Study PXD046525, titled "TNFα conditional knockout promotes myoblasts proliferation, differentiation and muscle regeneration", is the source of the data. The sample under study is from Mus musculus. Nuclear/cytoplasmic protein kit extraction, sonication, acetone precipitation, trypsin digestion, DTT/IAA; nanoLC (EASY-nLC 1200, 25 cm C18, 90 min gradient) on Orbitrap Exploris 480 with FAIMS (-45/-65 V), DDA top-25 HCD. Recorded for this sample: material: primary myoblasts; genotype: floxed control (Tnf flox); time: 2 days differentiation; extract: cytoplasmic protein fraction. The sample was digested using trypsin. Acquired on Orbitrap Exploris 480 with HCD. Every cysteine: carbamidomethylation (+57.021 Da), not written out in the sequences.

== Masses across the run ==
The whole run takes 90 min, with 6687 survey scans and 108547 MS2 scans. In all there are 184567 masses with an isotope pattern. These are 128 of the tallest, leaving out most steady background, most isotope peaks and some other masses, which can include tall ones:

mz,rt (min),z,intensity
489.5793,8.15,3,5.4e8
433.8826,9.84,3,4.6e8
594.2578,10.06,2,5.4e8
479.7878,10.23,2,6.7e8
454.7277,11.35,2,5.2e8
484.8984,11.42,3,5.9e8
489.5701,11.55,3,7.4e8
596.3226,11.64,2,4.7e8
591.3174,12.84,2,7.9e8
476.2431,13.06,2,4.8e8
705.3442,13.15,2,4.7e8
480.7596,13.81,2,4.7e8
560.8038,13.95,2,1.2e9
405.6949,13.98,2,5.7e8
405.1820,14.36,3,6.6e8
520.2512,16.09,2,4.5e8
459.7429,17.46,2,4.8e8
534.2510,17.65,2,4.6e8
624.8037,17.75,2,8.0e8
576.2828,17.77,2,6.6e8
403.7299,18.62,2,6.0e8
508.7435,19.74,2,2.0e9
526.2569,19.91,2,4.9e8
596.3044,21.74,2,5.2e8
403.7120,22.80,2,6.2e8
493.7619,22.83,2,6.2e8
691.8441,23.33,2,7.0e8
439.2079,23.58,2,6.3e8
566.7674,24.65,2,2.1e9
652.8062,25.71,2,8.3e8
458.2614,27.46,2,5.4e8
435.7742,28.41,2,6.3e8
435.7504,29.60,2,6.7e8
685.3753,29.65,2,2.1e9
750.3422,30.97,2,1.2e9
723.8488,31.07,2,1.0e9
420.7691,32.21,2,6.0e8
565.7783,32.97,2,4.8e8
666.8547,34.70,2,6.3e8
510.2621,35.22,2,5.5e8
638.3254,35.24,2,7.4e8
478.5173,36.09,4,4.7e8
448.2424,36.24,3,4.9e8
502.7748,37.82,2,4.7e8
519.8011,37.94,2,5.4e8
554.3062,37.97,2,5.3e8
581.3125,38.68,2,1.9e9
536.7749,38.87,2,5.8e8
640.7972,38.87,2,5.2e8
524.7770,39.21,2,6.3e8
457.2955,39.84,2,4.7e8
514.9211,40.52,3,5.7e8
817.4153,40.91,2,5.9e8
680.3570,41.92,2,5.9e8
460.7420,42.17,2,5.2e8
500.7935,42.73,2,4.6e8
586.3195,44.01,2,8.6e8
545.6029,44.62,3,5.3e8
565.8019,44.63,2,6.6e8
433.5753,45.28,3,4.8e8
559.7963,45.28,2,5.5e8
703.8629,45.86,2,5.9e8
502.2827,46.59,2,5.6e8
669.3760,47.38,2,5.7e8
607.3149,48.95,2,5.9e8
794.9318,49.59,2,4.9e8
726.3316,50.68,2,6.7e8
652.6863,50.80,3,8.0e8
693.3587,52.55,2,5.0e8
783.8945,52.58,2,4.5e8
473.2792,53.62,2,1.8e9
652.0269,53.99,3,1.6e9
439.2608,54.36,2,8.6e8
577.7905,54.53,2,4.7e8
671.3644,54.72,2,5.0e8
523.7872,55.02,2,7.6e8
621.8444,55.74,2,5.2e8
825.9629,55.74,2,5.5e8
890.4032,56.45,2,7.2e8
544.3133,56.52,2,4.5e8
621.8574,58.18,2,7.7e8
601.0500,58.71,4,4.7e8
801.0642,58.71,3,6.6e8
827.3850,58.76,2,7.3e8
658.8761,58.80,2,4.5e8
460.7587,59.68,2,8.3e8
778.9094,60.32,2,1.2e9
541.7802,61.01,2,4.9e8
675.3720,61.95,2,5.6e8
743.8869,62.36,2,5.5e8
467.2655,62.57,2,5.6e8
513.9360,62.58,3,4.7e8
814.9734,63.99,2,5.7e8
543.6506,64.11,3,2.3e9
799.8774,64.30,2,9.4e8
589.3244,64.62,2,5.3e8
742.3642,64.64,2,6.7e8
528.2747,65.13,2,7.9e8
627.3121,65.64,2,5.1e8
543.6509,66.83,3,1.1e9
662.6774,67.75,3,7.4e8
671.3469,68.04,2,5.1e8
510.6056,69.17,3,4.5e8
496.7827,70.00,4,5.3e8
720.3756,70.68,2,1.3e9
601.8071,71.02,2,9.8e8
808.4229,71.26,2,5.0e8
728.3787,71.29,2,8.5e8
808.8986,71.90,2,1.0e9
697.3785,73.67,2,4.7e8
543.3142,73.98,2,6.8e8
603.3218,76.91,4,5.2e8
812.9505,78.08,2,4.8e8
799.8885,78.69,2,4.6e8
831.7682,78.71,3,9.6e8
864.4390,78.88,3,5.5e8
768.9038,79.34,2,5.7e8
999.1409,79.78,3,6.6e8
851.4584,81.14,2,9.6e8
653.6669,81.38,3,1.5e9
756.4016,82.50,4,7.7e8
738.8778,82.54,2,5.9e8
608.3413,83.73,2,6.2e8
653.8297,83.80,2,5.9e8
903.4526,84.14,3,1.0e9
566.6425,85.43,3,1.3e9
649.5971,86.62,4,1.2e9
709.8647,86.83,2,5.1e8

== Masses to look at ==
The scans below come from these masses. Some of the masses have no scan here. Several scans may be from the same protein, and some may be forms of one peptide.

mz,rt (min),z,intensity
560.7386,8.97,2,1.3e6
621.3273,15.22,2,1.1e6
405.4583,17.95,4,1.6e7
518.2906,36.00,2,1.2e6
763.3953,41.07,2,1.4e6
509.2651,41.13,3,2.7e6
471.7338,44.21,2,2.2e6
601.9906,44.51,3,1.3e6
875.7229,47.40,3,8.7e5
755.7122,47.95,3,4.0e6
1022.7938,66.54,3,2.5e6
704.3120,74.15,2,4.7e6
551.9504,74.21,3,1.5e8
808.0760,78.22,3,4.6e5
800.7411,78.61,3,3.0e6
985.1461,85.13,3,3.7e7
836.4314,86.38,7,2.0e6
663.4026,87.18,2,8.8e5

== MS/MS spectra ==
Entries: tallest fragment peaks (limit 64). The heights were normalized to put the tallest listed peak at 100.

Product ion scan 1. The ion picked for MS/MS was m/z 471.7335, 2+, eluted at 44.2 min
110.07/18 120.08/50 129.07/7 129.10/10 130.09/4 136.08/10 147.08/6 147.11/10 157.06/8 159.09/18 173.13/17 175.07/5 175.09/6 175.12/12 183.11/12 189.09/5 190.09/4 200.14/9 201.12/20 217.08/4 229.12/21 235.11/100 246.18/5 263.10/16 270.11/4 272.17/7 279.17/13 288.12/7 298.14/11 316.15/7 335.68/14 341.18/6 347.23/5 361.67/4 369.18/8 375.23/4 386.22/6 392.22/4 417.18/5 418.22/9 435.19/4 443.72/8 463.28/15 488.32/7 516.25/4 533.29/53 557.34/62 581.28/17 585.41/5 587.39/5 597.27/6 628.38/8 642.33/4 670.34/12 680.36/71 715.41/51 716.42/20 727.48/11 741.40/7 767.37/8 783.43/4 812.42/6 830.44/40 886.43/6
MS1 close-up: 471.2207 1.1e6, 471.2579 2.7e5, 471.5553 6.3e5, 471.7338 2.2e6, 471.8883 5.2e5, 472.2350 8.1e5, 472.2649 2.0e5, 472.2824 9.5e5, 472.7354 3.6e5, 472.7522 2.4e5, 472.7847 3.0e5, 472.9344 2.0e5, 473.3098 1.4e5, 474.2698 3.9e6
Assigned peaks: F immonium 120.08, y1-H2O 129.10, y1-NH3 130.09, y1 147.11, a2 235.11, y2 246.18, b2 263.10, internal-GET-H2O 270.11, internal-GET 288.12, y3 347.23, internal-FGET 435.19, y5 533.29, y6 680.36
Peptide: DFFGETVK (near certain)
Protein: Glutathione S-transferase kappa 1 (Gstk1, Q9DCM2)

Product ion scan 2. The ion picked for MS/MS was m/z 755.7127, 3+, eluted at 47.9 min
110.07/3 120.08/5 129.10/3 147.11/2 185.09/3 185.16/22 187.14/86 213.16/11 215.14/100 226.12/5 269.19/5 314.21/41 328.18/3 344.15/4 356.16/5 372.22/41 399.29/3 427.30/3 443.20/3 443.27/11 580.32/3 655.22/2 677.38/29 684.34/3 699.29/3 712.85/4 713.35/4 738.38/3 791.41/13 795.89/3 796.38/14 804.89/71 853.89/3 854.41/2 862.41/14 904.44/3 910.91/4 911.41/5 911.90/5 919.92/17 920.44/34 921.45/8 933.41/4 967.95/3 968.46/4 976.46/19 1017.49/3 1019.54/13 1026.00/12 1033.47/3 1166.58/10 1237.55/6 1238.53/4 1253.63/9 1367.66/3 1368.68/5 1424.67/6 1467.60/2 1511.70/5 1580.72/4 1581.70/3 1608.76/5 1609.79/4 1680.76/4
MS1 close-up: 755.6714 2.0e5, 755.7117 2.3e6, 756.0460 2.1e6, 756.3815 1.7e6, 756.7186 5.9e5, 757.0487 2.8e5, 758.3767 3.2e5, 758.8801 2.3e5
Assigned peaks: H immonium 110.07, F immonium 120.08, y1-H2O 129.10, y1 147.11, internal-PS 185.09, internal-LV-CO 185.16, a2 187.14, internal-LV 213.16, b2 215.14, internal-PQ 226.12, b3 314.21, internal-VID 328.18, internal-IDD 344.15, internal-PSGN 356.16, y3 372.22, a4 399.29, b4 427.30, y5 580.32, y6 677.38, y12(2+) 684.34, y13(2+) 712.85, y13(2+) M+1 713.35, y7 791.41, y15-H2O(2+) 795.89, y15-NH3(2+) 796.38, y15(2+) 804.89, y16-NH3(2+) 853.89, y16(2+) 862.41, y17-H2O(2+) 910.91, y17-NH3(2+) 911.41, y17(2+) 919.92, y18-NH3(2+) 967.95, y18(2+) 976.46, y19-NH3(2+) 1017.49, y9 1019.54, y19(2+) 1026.00, y10 1166.58, y11 1253.63, y12 1367.66, y12 M+1 1368.68, y13 1424.67, y14 1511.70, y15 1608.76
Peptide: TLVIDDPSGNSFVENPHAPQK (near certain)
Protein: Zinc finger protein ZPR1 (Zpr1, Q62384)

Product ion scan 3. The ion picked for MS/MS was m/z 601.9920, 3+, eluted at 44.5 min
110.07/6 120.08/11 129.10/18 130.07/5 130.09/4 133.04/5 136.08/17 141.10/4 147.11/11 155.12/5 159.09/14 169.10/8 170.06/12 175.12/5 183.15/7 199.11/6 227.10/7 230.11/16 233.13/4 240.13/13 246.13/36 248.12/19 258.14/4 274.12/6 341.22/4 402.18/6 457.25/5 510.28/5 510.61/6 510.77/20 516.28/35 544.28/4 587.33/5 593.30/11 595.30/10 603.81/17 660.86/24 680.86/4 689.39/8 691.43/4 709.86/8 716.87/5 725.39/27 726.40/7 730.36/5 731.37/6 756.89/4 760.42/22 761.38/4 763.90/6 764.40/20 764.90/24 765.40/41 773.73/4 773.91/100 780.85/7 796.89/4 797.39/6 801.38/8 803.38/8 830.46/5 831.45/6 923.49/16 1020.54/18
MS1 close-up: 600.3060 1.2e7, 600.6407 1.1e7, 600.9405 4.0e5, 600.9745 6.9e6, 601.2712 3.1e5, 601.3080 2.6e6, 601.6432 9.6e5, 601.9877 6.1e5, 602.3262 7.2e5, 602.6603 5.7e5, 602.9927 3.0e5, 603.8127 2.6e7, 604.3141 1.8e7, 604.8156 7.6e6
Assigned peaks: F immonium 120.08, y1-H2O 129.10, y1-NH3 130.09, Y immonium 136.08, y1 147.11, b3-H2O 240.13, b3 258.14, y3 341.22, y12(3+) 516.28, y9(2+) 587.33, y10(2+) 660.86, y6 691.43, y11-NH3(2+) 716.87, y11(2+) 725.39, y12-H2O(2+) 764.90, y12-NH3(2+) 765.40, y12(2+) 773.91, y13(2+) 830.46
Peptide: GSLPEFYYRPPRPPK (near certain)
Protein: Cyclin-dependent kinase inhibitor 1B (Cdkn1b, P46414)

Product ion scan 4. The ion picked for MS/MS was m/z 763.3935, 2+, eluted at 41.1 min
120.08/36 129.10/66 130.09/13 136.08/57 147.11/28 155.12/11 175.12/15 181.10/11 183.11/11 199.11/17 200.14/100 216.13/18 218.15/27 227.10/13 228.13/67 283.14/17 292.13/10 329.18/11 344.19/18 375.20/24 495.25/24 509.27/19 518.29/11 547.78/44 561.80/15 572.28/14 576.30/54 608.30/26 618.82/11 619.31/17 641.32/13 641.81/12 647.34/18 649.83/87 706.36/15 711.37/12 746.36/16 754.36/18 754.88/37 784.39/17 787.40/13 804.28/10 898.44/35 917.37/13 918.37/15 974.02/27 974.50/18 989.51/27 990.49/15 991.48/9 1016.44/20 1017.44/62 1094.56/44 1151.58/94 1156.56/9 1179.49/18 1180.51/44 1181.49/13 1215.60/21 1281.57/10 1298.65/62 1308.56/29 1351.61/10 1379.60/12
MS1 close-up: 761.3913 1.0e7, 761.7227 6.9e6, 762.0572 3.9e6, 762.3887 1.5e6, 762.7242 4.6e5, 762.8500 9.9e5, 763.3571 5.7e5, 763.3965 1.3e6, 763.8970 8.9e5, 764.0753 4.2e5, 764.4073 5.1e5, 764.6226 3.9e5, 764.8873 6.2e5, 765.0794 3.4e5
Assigned peaks: F immonium 120.08, y1 175.12, a2 200.14, b2 228.13, b3 375.20, y4 518.29, y9(2+) 547.78, y10(2+) 576.30, y11-NH3(2+) 641.32, y5 647.34, y11(2+) 649.83, y12(2+) 706.36, prec-NH3(2+) 754.88, y6 784.39, y7 898.44, b9-H2O 990.49, y9 1094.56, y10 1151.58, y11 1298.65
Peptide: NLFGPVNHEELTR (near certain)
Protein: Cyclin-dependent kinase inhibitor 1B (Cdkn1b, P46414)

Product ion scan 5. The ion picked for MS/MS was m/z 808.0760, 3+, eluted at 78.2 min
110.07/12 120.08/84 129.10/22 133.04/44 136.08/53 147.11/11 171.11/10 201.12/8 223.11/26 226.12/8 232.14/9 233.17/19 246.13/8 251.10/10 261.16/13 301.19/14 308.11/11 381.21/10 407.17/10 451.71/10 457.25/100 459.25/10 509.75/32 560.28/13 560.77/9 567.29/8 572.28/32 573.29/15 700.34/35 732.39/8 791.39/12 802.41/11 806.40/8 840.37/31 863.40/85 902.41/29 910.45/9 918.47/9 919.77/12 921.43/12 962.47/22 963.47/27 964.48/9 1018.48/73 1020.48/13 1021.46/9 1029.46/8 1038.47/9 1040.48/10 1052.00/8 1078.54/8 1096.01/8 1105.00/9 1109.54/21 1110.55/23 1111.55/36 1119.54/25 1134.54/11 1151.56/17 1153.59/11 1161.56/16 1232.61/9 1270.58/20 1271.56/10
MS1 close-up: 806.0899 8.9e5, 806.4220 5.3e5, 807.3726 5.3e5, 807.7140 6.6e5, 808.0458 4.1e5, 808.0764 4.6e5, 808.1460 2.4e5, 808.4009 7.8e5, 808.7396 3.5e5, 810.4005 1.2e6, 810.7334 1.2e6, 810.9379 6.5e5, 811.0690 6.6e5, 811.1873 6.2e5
Assigned peaks: F immonium 120.08, y1-H2O 129.10, C(cam) immonium 133.04, y1 147.11, a2 201.12, b8(2+) 459.25, y9(2+) 509.75, y10(2+) 560.28, b6 732.39, prec-NH3(3+) 802.41, y7 806.40, y8 921.43, y9 1018.48, y10 1119.54, y11 1232.61
Peptide: IDKDFLQGICLTPDCEGIISK (very likely)
Protein: E3 ubiquitin-protein ligase TTC3 (Ttc3, O88196)

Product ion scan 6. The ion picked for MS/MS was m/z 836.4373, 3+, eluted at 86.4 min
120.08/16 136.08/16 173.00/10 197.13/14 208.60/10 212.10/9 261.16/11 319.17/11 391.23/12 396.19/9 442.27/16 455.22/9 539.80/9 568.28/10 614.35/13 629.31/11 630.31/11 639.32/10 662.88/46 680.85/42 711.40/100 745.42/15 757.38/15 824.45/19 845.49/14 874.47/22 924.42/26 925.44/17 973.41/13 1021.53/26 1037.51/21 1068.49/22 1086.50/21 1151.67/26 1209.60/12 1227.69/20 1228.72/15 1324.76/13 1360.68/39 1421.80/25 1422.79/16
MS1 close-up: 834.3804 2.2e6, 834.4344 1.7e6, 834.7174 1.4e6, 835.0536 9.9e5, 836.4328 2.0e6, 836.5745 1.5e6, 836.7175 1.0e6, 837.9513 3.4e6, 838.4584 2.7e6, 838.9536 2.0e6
Assigned peaks: y2 261.16, internal-PPPV 391.23, internal-VLTQ 442.27, y11(2+) 614.35, y12(2+) 662.88, y13(2+) 711.40, b10 973.41, b11-H2O 1068.49, b11 1086.50, y11 1227.69, y12 1324.76, y13 1421.80
Peptide: GLEATN[Deamidated]GEEALPPPVSVLTQELNK (very likely)
Protein: Ankyrin repeat and LEM domain-containing protein 2 (Ankle2, Q6P1H6)

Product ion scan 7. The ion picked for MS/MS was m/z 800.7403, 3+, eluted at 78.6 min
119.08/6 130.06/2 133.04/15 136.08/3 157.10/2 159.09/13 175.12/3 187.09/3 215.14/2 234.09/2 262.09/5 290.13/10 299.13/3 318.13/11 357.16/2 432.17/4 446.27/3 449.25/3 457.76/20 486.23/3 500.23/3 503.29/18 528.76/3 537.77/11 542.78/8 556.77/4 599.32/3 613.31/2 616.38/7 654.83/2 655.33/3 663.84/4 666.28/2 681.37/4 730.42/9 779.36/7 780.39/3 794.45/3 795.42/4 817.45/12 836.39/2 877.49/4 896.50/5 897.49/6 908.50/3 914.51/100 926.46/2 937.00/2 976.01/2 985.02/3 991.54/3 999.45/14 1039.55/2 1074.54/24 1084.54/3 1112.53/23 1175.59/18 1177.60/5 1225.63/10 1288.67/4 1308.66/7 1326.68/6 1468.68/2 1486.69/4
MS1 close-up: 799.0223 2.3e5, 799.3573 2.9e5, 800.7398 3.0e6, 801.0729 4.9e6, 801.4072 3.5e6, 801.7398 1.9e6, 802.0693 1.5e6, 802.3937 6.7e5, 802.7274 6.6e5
Assigned peaks: C(cam) immonium 133.04, Y immonium 136.08, W immonium 159.09, y1 175.12, internal-LT 215.14, internal-TC-CO 234.09, internal-TC 262.09, a2 290.13, internal-PSN 299.13, b2 318.13, b3 432.17, y4 446.27, y9-NH3(2+) 449.25, y9(2+) 457.76, b8(2+) 500.23, y5 503.29, y10-H2O(2+) 528.76, y10(2+) 537.77, b9(2+) 556.77, b10(2+) 613.31, y6 616.38, b11-H2O(2+) 654.83, b11-H2O(2+) M+1 655.33, b11(2+) 663.84, b5 666.28, internal-PHLGYI 681.37, y7 730.42, b6 779.36, y8 817.45, b7 836.39, y9-H2O 896.50, y9-NH3 897.49, y9 914.51, y18-H2O(2+) 976.01, y18(2+) 985.02, b8 999.45, y10 1074.54, a9 1084.54, b9 1112.53, y11 1175.59, b10 1225.63, y12 1288.67, b11-H2O 1308.66, b11 1326.68, b12-H2O 1468.68, b12 1486.69
Peptide: MWNPHLGYILTCPSNLGTGLR (near certain)
Protein: Creatine kinase B-type (Ckb, Q04447)

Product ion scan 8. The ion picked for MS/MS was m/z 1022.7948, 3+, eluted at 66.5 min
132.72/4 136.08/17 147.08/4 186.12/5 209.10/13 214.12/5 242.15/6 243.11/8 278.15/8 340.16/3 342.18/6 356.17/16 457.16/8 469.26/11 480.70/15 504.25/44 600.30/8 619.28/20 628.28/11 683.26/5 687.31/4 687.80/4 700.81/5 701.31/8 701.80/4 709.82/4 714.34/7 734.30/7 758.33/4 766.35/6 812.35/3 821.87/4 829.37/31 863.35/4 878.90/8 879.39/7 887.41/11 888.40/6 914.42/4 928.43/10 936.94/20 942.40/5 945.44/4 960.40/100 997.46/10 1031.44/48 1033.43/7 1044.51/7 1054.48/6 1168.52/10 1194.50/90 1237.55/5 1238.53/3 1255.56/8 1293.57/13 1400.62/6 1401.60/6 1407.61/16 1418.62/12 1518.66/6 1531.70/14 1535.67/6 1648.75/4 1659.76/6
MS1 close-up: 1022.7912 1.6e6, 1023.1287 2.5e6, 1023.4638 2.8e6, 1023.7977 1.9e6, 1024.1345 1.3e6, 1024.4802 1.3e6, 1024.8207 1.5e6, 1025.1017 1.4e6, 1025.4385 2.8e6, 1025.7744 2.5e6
Assigned peaks: Y immonium 136.08, internal-NV-CO 186.12, b2 209.10, internal-NV 214.12, internal-LQ 242.15, internal-QN 243.11, y2 278.15, internal-PAGN 340.16, internal-QNV 342.18, b3 356.17, internal-PEDD 457.16, b4 469.26, y8(2+) 480.70, y4 504.25, b5 600.30, y5 619.28, b12(2+) 628.28, internal-PEDDPE 683.26, b13-H2O(2+) 700.81, b13-H2O(2+) M+1 701.31, b13(2+) 709.82, b6 714.34, y6 734.30, b14(2+) 766.35, b15-NH3(2+) 821.87, b7 829.37, y7 863.35, b16(2+) 887.41, b17-NH3(2+) 928.43, b17(2+) 936.94, y8-H2O 942.40, y8 960.40, b9 997.46, y9 1031.44, b10 1054.48, b11 1168.52, y10 1194.50, b12-H2O 1237.55, b12-NH3 1238.53, b12 1255.56, y11 1293.57, b13-H2O 1400.62, b13-NH3 1401.60, y12 1407.61, b13 1418.62, b14 1531.70, y13 1535.67, y14 1648.75, b15 1659.76
Peptide: AHFIMNDPAGNSYLQNVYAPEDDPEMK (near certain)
Protein: Zinc finger protein ZPR1 (Zpr1, Q62384)

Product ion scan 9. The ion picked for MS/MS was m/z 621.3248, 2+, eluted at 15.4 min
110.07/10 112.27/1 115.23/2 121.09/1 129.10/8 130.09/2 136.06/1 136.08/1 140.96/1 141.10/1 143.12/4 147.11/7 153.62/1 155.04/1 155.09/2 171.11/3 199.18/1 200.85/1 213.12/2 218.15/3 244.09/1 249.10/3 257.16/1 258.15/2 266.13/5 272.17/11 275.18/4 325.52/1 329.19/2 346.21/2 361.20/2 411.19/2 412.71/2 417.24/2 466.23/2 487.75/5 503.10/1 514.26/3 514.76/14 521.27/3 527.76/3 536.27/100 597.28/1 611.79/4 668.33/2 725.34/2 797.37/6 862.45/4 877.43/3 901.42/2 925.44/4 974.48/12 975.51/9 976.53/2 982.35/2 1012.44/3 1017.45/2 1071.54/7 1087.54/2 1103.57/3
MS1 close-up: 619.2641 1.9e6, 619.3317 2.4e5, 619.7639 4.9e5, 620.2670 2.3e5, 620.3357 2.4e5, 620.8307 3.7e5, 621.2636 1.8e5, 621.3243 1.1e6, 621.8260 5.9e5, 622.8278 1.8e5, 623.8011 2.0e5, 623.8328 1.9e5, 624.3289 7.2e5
Assigned peaks: y1-H2O 129.10, y1-NH3 130.09, a2 143.12, y1 147.11, b2 171.11, y2-H2O 257.16, y2-NH3 258.15, y2 275.18, y9(2+) 487.75, y10-NH3(2+) 527.76, y10(2+) 536.27, b7 668.33, y8 877.43, y9 974.48, y10 1071.54
Peptide: VAPPSESVAEQK (near certain)
Protein: Consortin (Cnst, Q8CBC4)
Likely interfering peptide: HQISMQVAQAK/2 at m/z 620.83, with y2 218.15, b2 266.13, y4 417.24, b5 597.28, b6 725.34, y8 862.45

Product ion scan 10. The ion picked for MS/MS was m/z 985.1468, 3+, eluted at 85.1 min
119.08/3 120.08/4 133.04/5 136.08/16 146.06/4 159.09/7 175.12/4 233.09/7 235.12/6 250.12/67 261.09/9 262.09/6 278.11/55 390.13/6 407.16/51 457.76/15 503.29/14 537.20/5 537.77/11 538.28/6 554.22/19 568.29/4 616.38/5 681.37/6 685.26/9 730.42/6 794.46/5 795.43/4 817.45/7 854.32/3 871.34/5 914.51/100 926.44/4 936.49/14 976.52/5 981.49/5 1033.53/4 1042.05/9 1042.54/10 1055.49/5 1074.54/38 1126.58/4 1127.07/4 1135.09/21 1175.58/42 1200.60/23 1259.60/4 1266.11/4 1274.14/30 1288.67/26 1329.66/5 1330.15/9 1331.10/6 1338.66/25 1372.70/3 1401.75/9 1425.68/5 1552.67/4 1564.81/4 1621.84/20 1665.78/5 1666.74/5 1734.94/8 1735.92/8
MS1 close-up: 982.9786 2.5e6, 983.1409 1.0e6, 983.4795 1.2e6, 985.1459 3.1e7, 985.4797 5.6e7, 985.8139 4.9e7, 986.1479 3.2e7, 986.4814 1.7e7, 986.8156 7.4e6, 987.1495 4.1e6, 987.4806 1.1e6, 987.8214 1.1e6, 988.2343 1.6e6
Against scan 7, this peptide measures about 553.22 Da heavier. Recurring here: scan 7's y7, y8, y9, y9(2+), y10, y10(2+), y11 and y12. Shifted by that mass: that scan's b2 to 871.34 (b6 here), b8 to 1552.67 (b12 here).
Assigned peaks: F immonium 120.08, C(cam) immonium 133.04, Y immonium 136.08, W immonium 159.09, y1 175.12, internal-PH 235.12, a2 250.12, b2-NH3 261.09, internal-TC 262.09, b2 278.11, b3-NH3 390.13, b3 407.16, y9(2+) 457.76, y5 503.29, b4-NH3 537.20, y10(2+) 537.77, b4 554.22, internal-PHLGY 568.29, y6 616.38, internal-PHLGYI 681.37, b5 685.26, y7 730.42, y8 817.45, b6-NH3 854.32, b6 871.34, y9 914.51, y17(2+) 936.49, y18-NH3(2+) 976.52, y19-NH3(2+) 1033.53, y19(2+) 1042.05, y10 1074.54, y20-NH3(2+) 1126.58, y20(2+) 1135.09, y11 1175.58, y21(2+) 1200.60, y22(2+) 1274.14, y12 1288.67, y23-H2O(2+) 1329.66, y23-NH3(2+) 1330.15, y23(2+) 1338.66, y13 1401.75, b12 1552.67, y14 1564.81, y15 1621.84
Peptide: NYEFMWNPHLGYILTCPSNLGTGLR (near certain)
Protein: Creatine kinase B-type (Ckb, Q04447)

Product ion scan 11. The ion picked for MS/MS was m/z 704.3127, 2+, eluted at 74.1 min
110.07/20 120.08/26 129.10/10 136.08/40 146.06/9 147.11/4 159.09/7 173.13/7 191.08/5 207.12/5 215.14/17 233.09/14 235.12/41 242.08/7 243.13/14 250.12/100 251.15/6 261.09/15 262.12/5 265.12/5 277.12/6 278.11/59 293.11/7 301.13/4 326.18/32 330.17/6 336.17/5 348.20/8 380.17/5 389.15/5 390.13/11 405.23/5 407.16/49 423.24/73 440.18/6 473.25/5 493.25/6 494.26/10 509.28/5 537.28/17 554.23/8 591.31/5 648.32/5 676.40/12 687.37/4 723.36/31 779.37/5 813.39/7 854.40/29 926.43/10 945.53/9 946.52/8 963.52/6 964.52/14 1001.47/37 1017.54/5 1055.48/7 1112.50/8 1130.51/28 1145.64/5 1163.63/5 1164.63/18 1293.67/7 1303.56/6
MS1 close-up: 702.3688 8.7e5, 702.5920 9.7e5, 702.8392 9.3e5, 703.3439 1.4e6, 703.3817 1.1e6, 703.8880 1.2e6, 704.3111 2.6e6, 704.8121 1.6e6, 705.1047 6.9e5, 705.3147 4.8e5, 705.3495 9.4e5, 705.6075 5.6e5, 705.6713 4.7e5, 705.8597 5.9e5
Against scan 10, this peptide measures about 1545.81 Da lighter. The peaks in common include scan 10's b2, b3 and b4.
Assigned peaks: H immonium 110.07, F immonium 120.08, Y immonium 136.08, W immonium 159.09, internal-PH-CO 207.12, internal-PH 235.12, a2 250.12, internal-HL 251.15, b2-NH3 261.09, internal-YE-CO 265.12, internal-EF 277.12, b2 278.11, internal-YE 293.11, internal-WN 301.13, y3 326.18, internal-PHL 348.20, b3-H2O 389.15, b3-NH3 390.13, y4-H2O 405.23, b3 407.16, y4 423.24, internal-YEF 440.18, y5 537.28, b4 554.23, y6 723.36, y7 854.40, y8 1001.47, y9-H2O 1112.50, y9 1130.51
Peptide: NYEFMWNPHLG (near certain)
Protein: Creatine kinase B-type (Ckb, Q04447)

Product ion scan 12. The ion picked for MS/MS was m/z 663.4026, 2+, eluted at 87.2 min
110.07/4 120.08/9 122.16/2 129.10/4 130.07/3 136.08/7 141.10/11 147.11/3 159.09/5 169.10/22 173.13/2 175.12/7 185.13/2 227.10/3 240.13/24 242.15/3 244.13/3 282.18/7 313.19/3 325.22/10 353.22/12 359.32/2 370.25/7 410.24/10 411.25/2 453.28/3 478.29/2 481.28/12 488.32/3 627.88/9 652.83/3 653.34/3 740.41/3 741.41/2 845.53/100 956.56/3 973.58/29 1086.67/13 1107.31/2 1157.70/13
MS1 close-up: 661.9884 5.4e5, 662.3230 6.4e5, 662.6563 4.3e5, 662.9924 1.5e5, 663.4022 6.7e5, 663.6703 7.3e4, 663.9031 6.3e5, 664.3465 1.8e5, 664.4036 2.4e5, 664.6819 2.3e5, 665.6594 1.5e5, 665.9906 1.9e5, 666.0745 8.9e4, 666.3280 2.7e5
Assigned peaks: F immonium 120.08, a2 141.10, b2 169.10, y1 175.12, internal-AL 185.13, b3 240.13, internal-LQ 242.15, internal-PAL 282.18, internal-ALQ 313.19, a4 325.22, b4 353.22, a5 453.28, y8-H2O(2+) 478.29, b5 481.28, y4 488.32, y11(2+) 627.88, y7 845.53, y8-NH3 956.56, y8 973.58, y9 1086.67, y10 1157.70
Peptide: APALQPLFSLIR (near certain)
Protein: Consortin (Cnst, Q8CBC4)

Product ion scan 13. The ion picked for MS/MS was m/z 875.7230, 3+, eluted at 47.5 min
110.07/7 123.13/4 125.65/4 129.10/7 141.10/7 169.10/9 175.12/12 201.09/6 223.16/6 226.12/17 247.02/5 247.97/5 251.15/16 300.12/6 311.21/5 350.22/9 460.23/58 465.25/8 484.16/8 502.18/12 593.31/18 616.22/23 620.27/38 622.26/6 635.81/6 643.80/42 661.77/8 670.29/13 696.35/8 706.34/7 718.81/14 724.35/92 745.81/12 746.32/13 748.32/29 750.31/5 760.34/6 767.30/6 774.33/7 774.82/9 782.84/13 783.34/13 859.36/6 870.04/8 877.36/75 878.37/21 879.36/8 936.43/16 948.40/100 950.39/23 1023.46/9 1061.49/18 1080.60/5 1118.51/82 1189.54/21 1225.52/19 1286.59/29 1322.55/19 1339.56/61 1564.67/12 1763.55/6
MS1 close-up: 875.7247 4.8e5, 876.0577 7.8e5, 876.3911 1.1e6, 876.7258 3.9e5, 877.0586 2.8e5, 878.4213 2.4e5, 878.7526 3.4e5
Assigned peaks: H immonium 110.07, internal-PA-CO 141.10, internal-PA 169.10, y1 175.12, internal-AE 201.09, a2 223.16, internal-PAG 226.12, b2 251.15, internal-PDS 300.12, b3 350.22, y4 460.23, b4 465.25, internal-PDSSD 502.18, b5 593.31, y5 620.27, y12(2+) 643.80, b12-NH3(2+) 661.77, b12(2+) 670.29, a6 696.35, b6-H2O 706.34, b13(2+) 718.81, b6 724.35, b14-NH3(2+) 745.81, b14-NH3(2+) M+1 746.32, y6 748.32, b15-NH3(2+) 774.33, b15(2+) 782.84, b15(2+) M+1 783.34, y7-H2O 859.36, prec-NH3(3+) 870.04, b8 936.43, y8 948.40, b9 1023.46, y9 1061.49, y10 1118.51, y11 1189.54, b11 1225.52, y12 1286.59, b12-NH3 1322.55, b12 1339.56, b15 1564.67
Peptide: HLVDQMPDSSDNPAGLAEQCPGMR (near certain)
Protein: Cyclin-dependent kinase inhibitor 1B (Cdkn1b, P46414)

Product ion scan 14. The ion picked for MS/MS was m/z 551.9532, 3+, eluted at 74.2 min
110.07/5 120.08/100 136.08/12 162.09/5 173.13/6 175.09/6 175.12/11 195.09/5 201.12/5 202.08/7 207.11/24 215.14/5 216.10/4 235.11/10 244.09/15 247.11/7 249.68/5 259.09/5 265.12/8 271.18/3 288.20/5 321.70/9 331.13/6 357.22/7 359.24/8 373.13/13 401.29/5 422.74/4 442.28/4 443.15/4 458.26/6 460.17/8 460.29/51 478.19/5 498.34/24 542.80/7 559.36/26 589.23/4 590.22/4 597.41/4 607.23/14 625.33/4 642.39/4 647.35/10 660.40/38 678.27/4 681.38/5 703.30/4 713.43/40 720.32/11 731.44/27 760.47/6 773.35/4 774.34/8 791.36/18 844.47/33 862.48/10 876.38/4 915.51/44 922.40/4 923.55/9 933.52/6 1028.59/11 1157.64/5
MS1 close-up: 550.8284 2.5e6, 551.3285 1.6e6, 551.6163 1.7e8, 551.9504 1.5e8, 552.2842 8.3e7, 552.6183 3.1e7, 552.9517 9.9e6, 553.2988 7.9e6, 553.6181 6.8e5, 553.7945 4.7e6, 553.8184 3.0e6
Assigned peaks: H immonium 110.07, Y immonium 136.08, y1 175.12, y4(2+) 249.68, a2 265.12, y2-NH3 271.18, y2 288.20, y3 401.29, y4 498.34, y5 597.41, y11(2+) 681.38, y6 760.47, b7-H2O 876.38, y7 923.55
Peptide: EYLMGHYYVPLLR (very likely)
Protein: Ankyrin repeat and LEM domain-containing protein 2 (Ankle2, Q6P1H6)
Likely interfering peptide: FSNEEIAMATVTALR/3 at m/z 551.62, with b2 235.11, y3 359.24, y4 460.29, b4 478.19, y5 559.36, b5 607.23, y6 660.40, b6 720.32, y7 731.44, b7 791.36, y8 862.48, b8 922.40, y9 933.52

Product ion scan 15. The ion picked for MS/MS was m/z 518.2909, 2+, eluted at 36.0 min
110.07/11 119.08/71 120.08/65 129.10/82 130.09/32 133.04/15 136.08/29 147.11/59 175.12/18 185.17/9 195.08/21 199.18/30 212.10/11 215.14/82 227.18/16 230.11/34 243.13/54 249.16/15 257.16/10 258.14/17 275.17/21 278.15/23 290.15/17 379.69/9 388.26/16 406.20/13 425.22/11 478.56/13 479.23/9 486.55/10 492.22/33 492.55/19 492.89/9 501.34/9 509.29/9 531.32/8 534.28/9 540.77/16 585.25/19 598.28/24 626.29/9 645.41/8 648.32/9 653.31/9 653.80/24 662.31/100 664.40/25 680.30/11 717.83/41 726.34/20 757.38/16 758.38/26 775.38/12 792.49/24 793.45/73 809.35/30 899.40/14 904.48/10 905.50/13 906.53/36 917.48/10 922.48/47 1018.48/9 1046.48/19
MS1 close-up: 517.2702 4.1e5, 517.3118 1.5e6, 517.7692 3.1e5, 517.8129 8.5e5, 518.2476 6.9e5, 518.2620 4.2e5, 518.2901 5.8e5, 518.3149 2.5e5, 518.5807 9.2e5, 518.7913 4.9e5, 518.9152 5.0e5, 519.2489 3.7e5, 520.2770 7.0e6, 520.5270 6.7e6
Assigned peaks: y1-H2O 129.10, y1-NH3 130.09, Y immonium 136.08, y1 147.11, a2 215.14, b2 243.13, y2-H2O 257.16, y2-NH3 258.14, y2 275.17, y3 388.26, internal-EYL 406.20, y4 501.34, b5 648.32, y5 664.40, y6 793.45, y7-H2O 904.48, y7 922.48
Peptide: LEEYLIQK (near certain)
Protein: Ankyrin repeat and LEM domain-containing protein 2 (Ankle2, Q6P1H6)

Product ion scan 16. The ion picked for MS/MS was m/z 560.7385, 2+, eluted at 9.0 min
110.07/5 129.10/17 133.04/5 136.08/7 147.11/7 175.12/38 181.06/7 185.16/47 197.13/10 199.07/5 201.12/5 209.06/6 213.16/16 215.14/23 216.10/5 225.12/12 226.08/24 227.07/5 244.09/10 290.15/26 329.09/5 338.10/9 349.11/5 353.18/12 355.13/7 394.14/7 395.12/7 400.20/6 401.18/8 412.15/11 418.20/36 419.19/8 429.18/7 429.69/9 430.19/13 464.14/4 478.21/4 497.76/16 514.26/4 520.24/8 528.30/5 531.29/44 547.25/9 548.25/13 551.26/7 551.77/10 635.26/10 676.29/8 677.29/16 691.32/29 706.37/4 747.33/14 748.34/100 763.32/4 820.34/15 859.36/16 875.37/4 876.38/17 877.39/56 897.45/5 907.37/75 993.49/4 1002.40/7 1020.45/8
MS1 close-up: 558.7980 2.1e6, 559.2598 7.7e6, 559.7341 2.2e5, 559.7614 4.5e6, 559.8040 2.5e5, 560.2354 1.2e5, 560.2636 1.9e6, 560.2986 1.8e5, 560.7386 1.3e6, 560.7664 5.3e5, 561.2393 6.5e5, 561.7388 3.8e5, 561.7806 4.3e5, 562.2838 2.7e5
Assigned peaks: C(cam) immonium 133.04, y1 175.12, a2 216.10, b2-H2O 226.08, b2-NH3 227.07, b2 244.09, y2 290.15, b3-H2O 355.13, y3-H2O 400.20, y3-NH3 401.18, b4-H2O 412.15, y3 418.20, y7-H2O(2+) 430.19, y4-NH3 514.26, y4 531.29, y5 691.32, y6 748.34, y7 877.39
Peptide: ENEGCLQDR (near certain)
Protein: Ankyrin repeat and LEM domain-containing protein 2 (Ankle2, Q6P1H6)
Likely interfering peptide: VLSGQDTEDR/2 at m/z 560.27, with b2 213.16, y4 520.24, y5 635.26, y6 763.32, y7 820.34, y8 907.37, y9 1020.45

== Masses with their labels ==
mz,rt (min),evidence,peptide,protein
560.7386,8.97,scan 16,ENEGCLQDR,Ankle2
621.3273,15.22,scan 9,VAPPSESVAEQK,Cnst
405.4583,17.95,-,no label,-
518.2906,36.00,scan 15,LEEYLIQK,Ankle2
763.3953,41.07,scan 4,NLFGPVNHEELTR,Cdkn1b
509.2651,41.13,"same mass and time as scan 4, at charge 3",NLFGPVNHEELTR,Cdkn1b
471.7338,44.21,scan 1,DFFGETVK,Gstk1
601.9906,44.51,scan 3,GSLPEFYYRPPRPPK,Cdkn1b
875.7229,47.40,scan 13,HLVDQMPDSSDNPAGLAEQCPGMR,Cdkn1b
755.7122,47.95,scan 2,TLVIDDPSGNSFVENPHAPQK,Zpr1
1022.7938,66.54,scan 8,AHFIMNDPAGNSYLQNVYAPEDDPEMK,Zpr1
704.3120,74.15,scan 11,NYEFMWNPHLG,Ckb
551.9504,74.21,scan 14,EYLMGHYYVPLLR,Ankle2
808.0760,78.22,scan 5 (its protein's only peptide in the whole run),IDKDFLQGICLTPDCEGIISK,Ttc3 (rests on one peptide)
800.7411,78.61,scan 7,MWNPHLGYILTCPSNLGTGLR,Ckb
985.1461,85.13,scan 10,NYEFMWNPHLGYILTCPSNLGTGLR,Ckb
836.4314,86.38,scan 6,GLEATN[Deamidated]GEEALPPPVSVLTQELNK,Ankle2
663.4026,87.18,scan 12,APALQPLFSLIR,Cnst

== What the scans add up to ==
- Scans 2 and 8: 2 peptides of Zinc finger protein ZPR1 (Zpr1, Q62384). These scans cover residues 193-213 and 401-427 of its 459 residues.
- Scans 3, 4 and 13: 3 peptides of Cyclin-dependent kinase inhibitor 1B (Cdkn1b, P46414). These scans cover residues 31-43, 82-96 and 129-152 of its 197 residues.
- Scans 6, 14, 15 and 16: 4 peptides of Ankyrin repeat and LEM domain-containing protein 2 (Ankle2, Q6P1H6). These scans cover residues 478-490, 606-613, 625-633 and 727-750 of its 964 residues.
- Scans 7, 10 and 11: 3 peptides of Creatine kinase B-type (Ckb, Q04447). These scans cover residues 268-292 of its 381 residues.
- Scans 9 and 12: 2 peptides of Consortin (Cnst, Q8CBC4). These scans cover residues 159-170 and 408-419 of its 711 residues.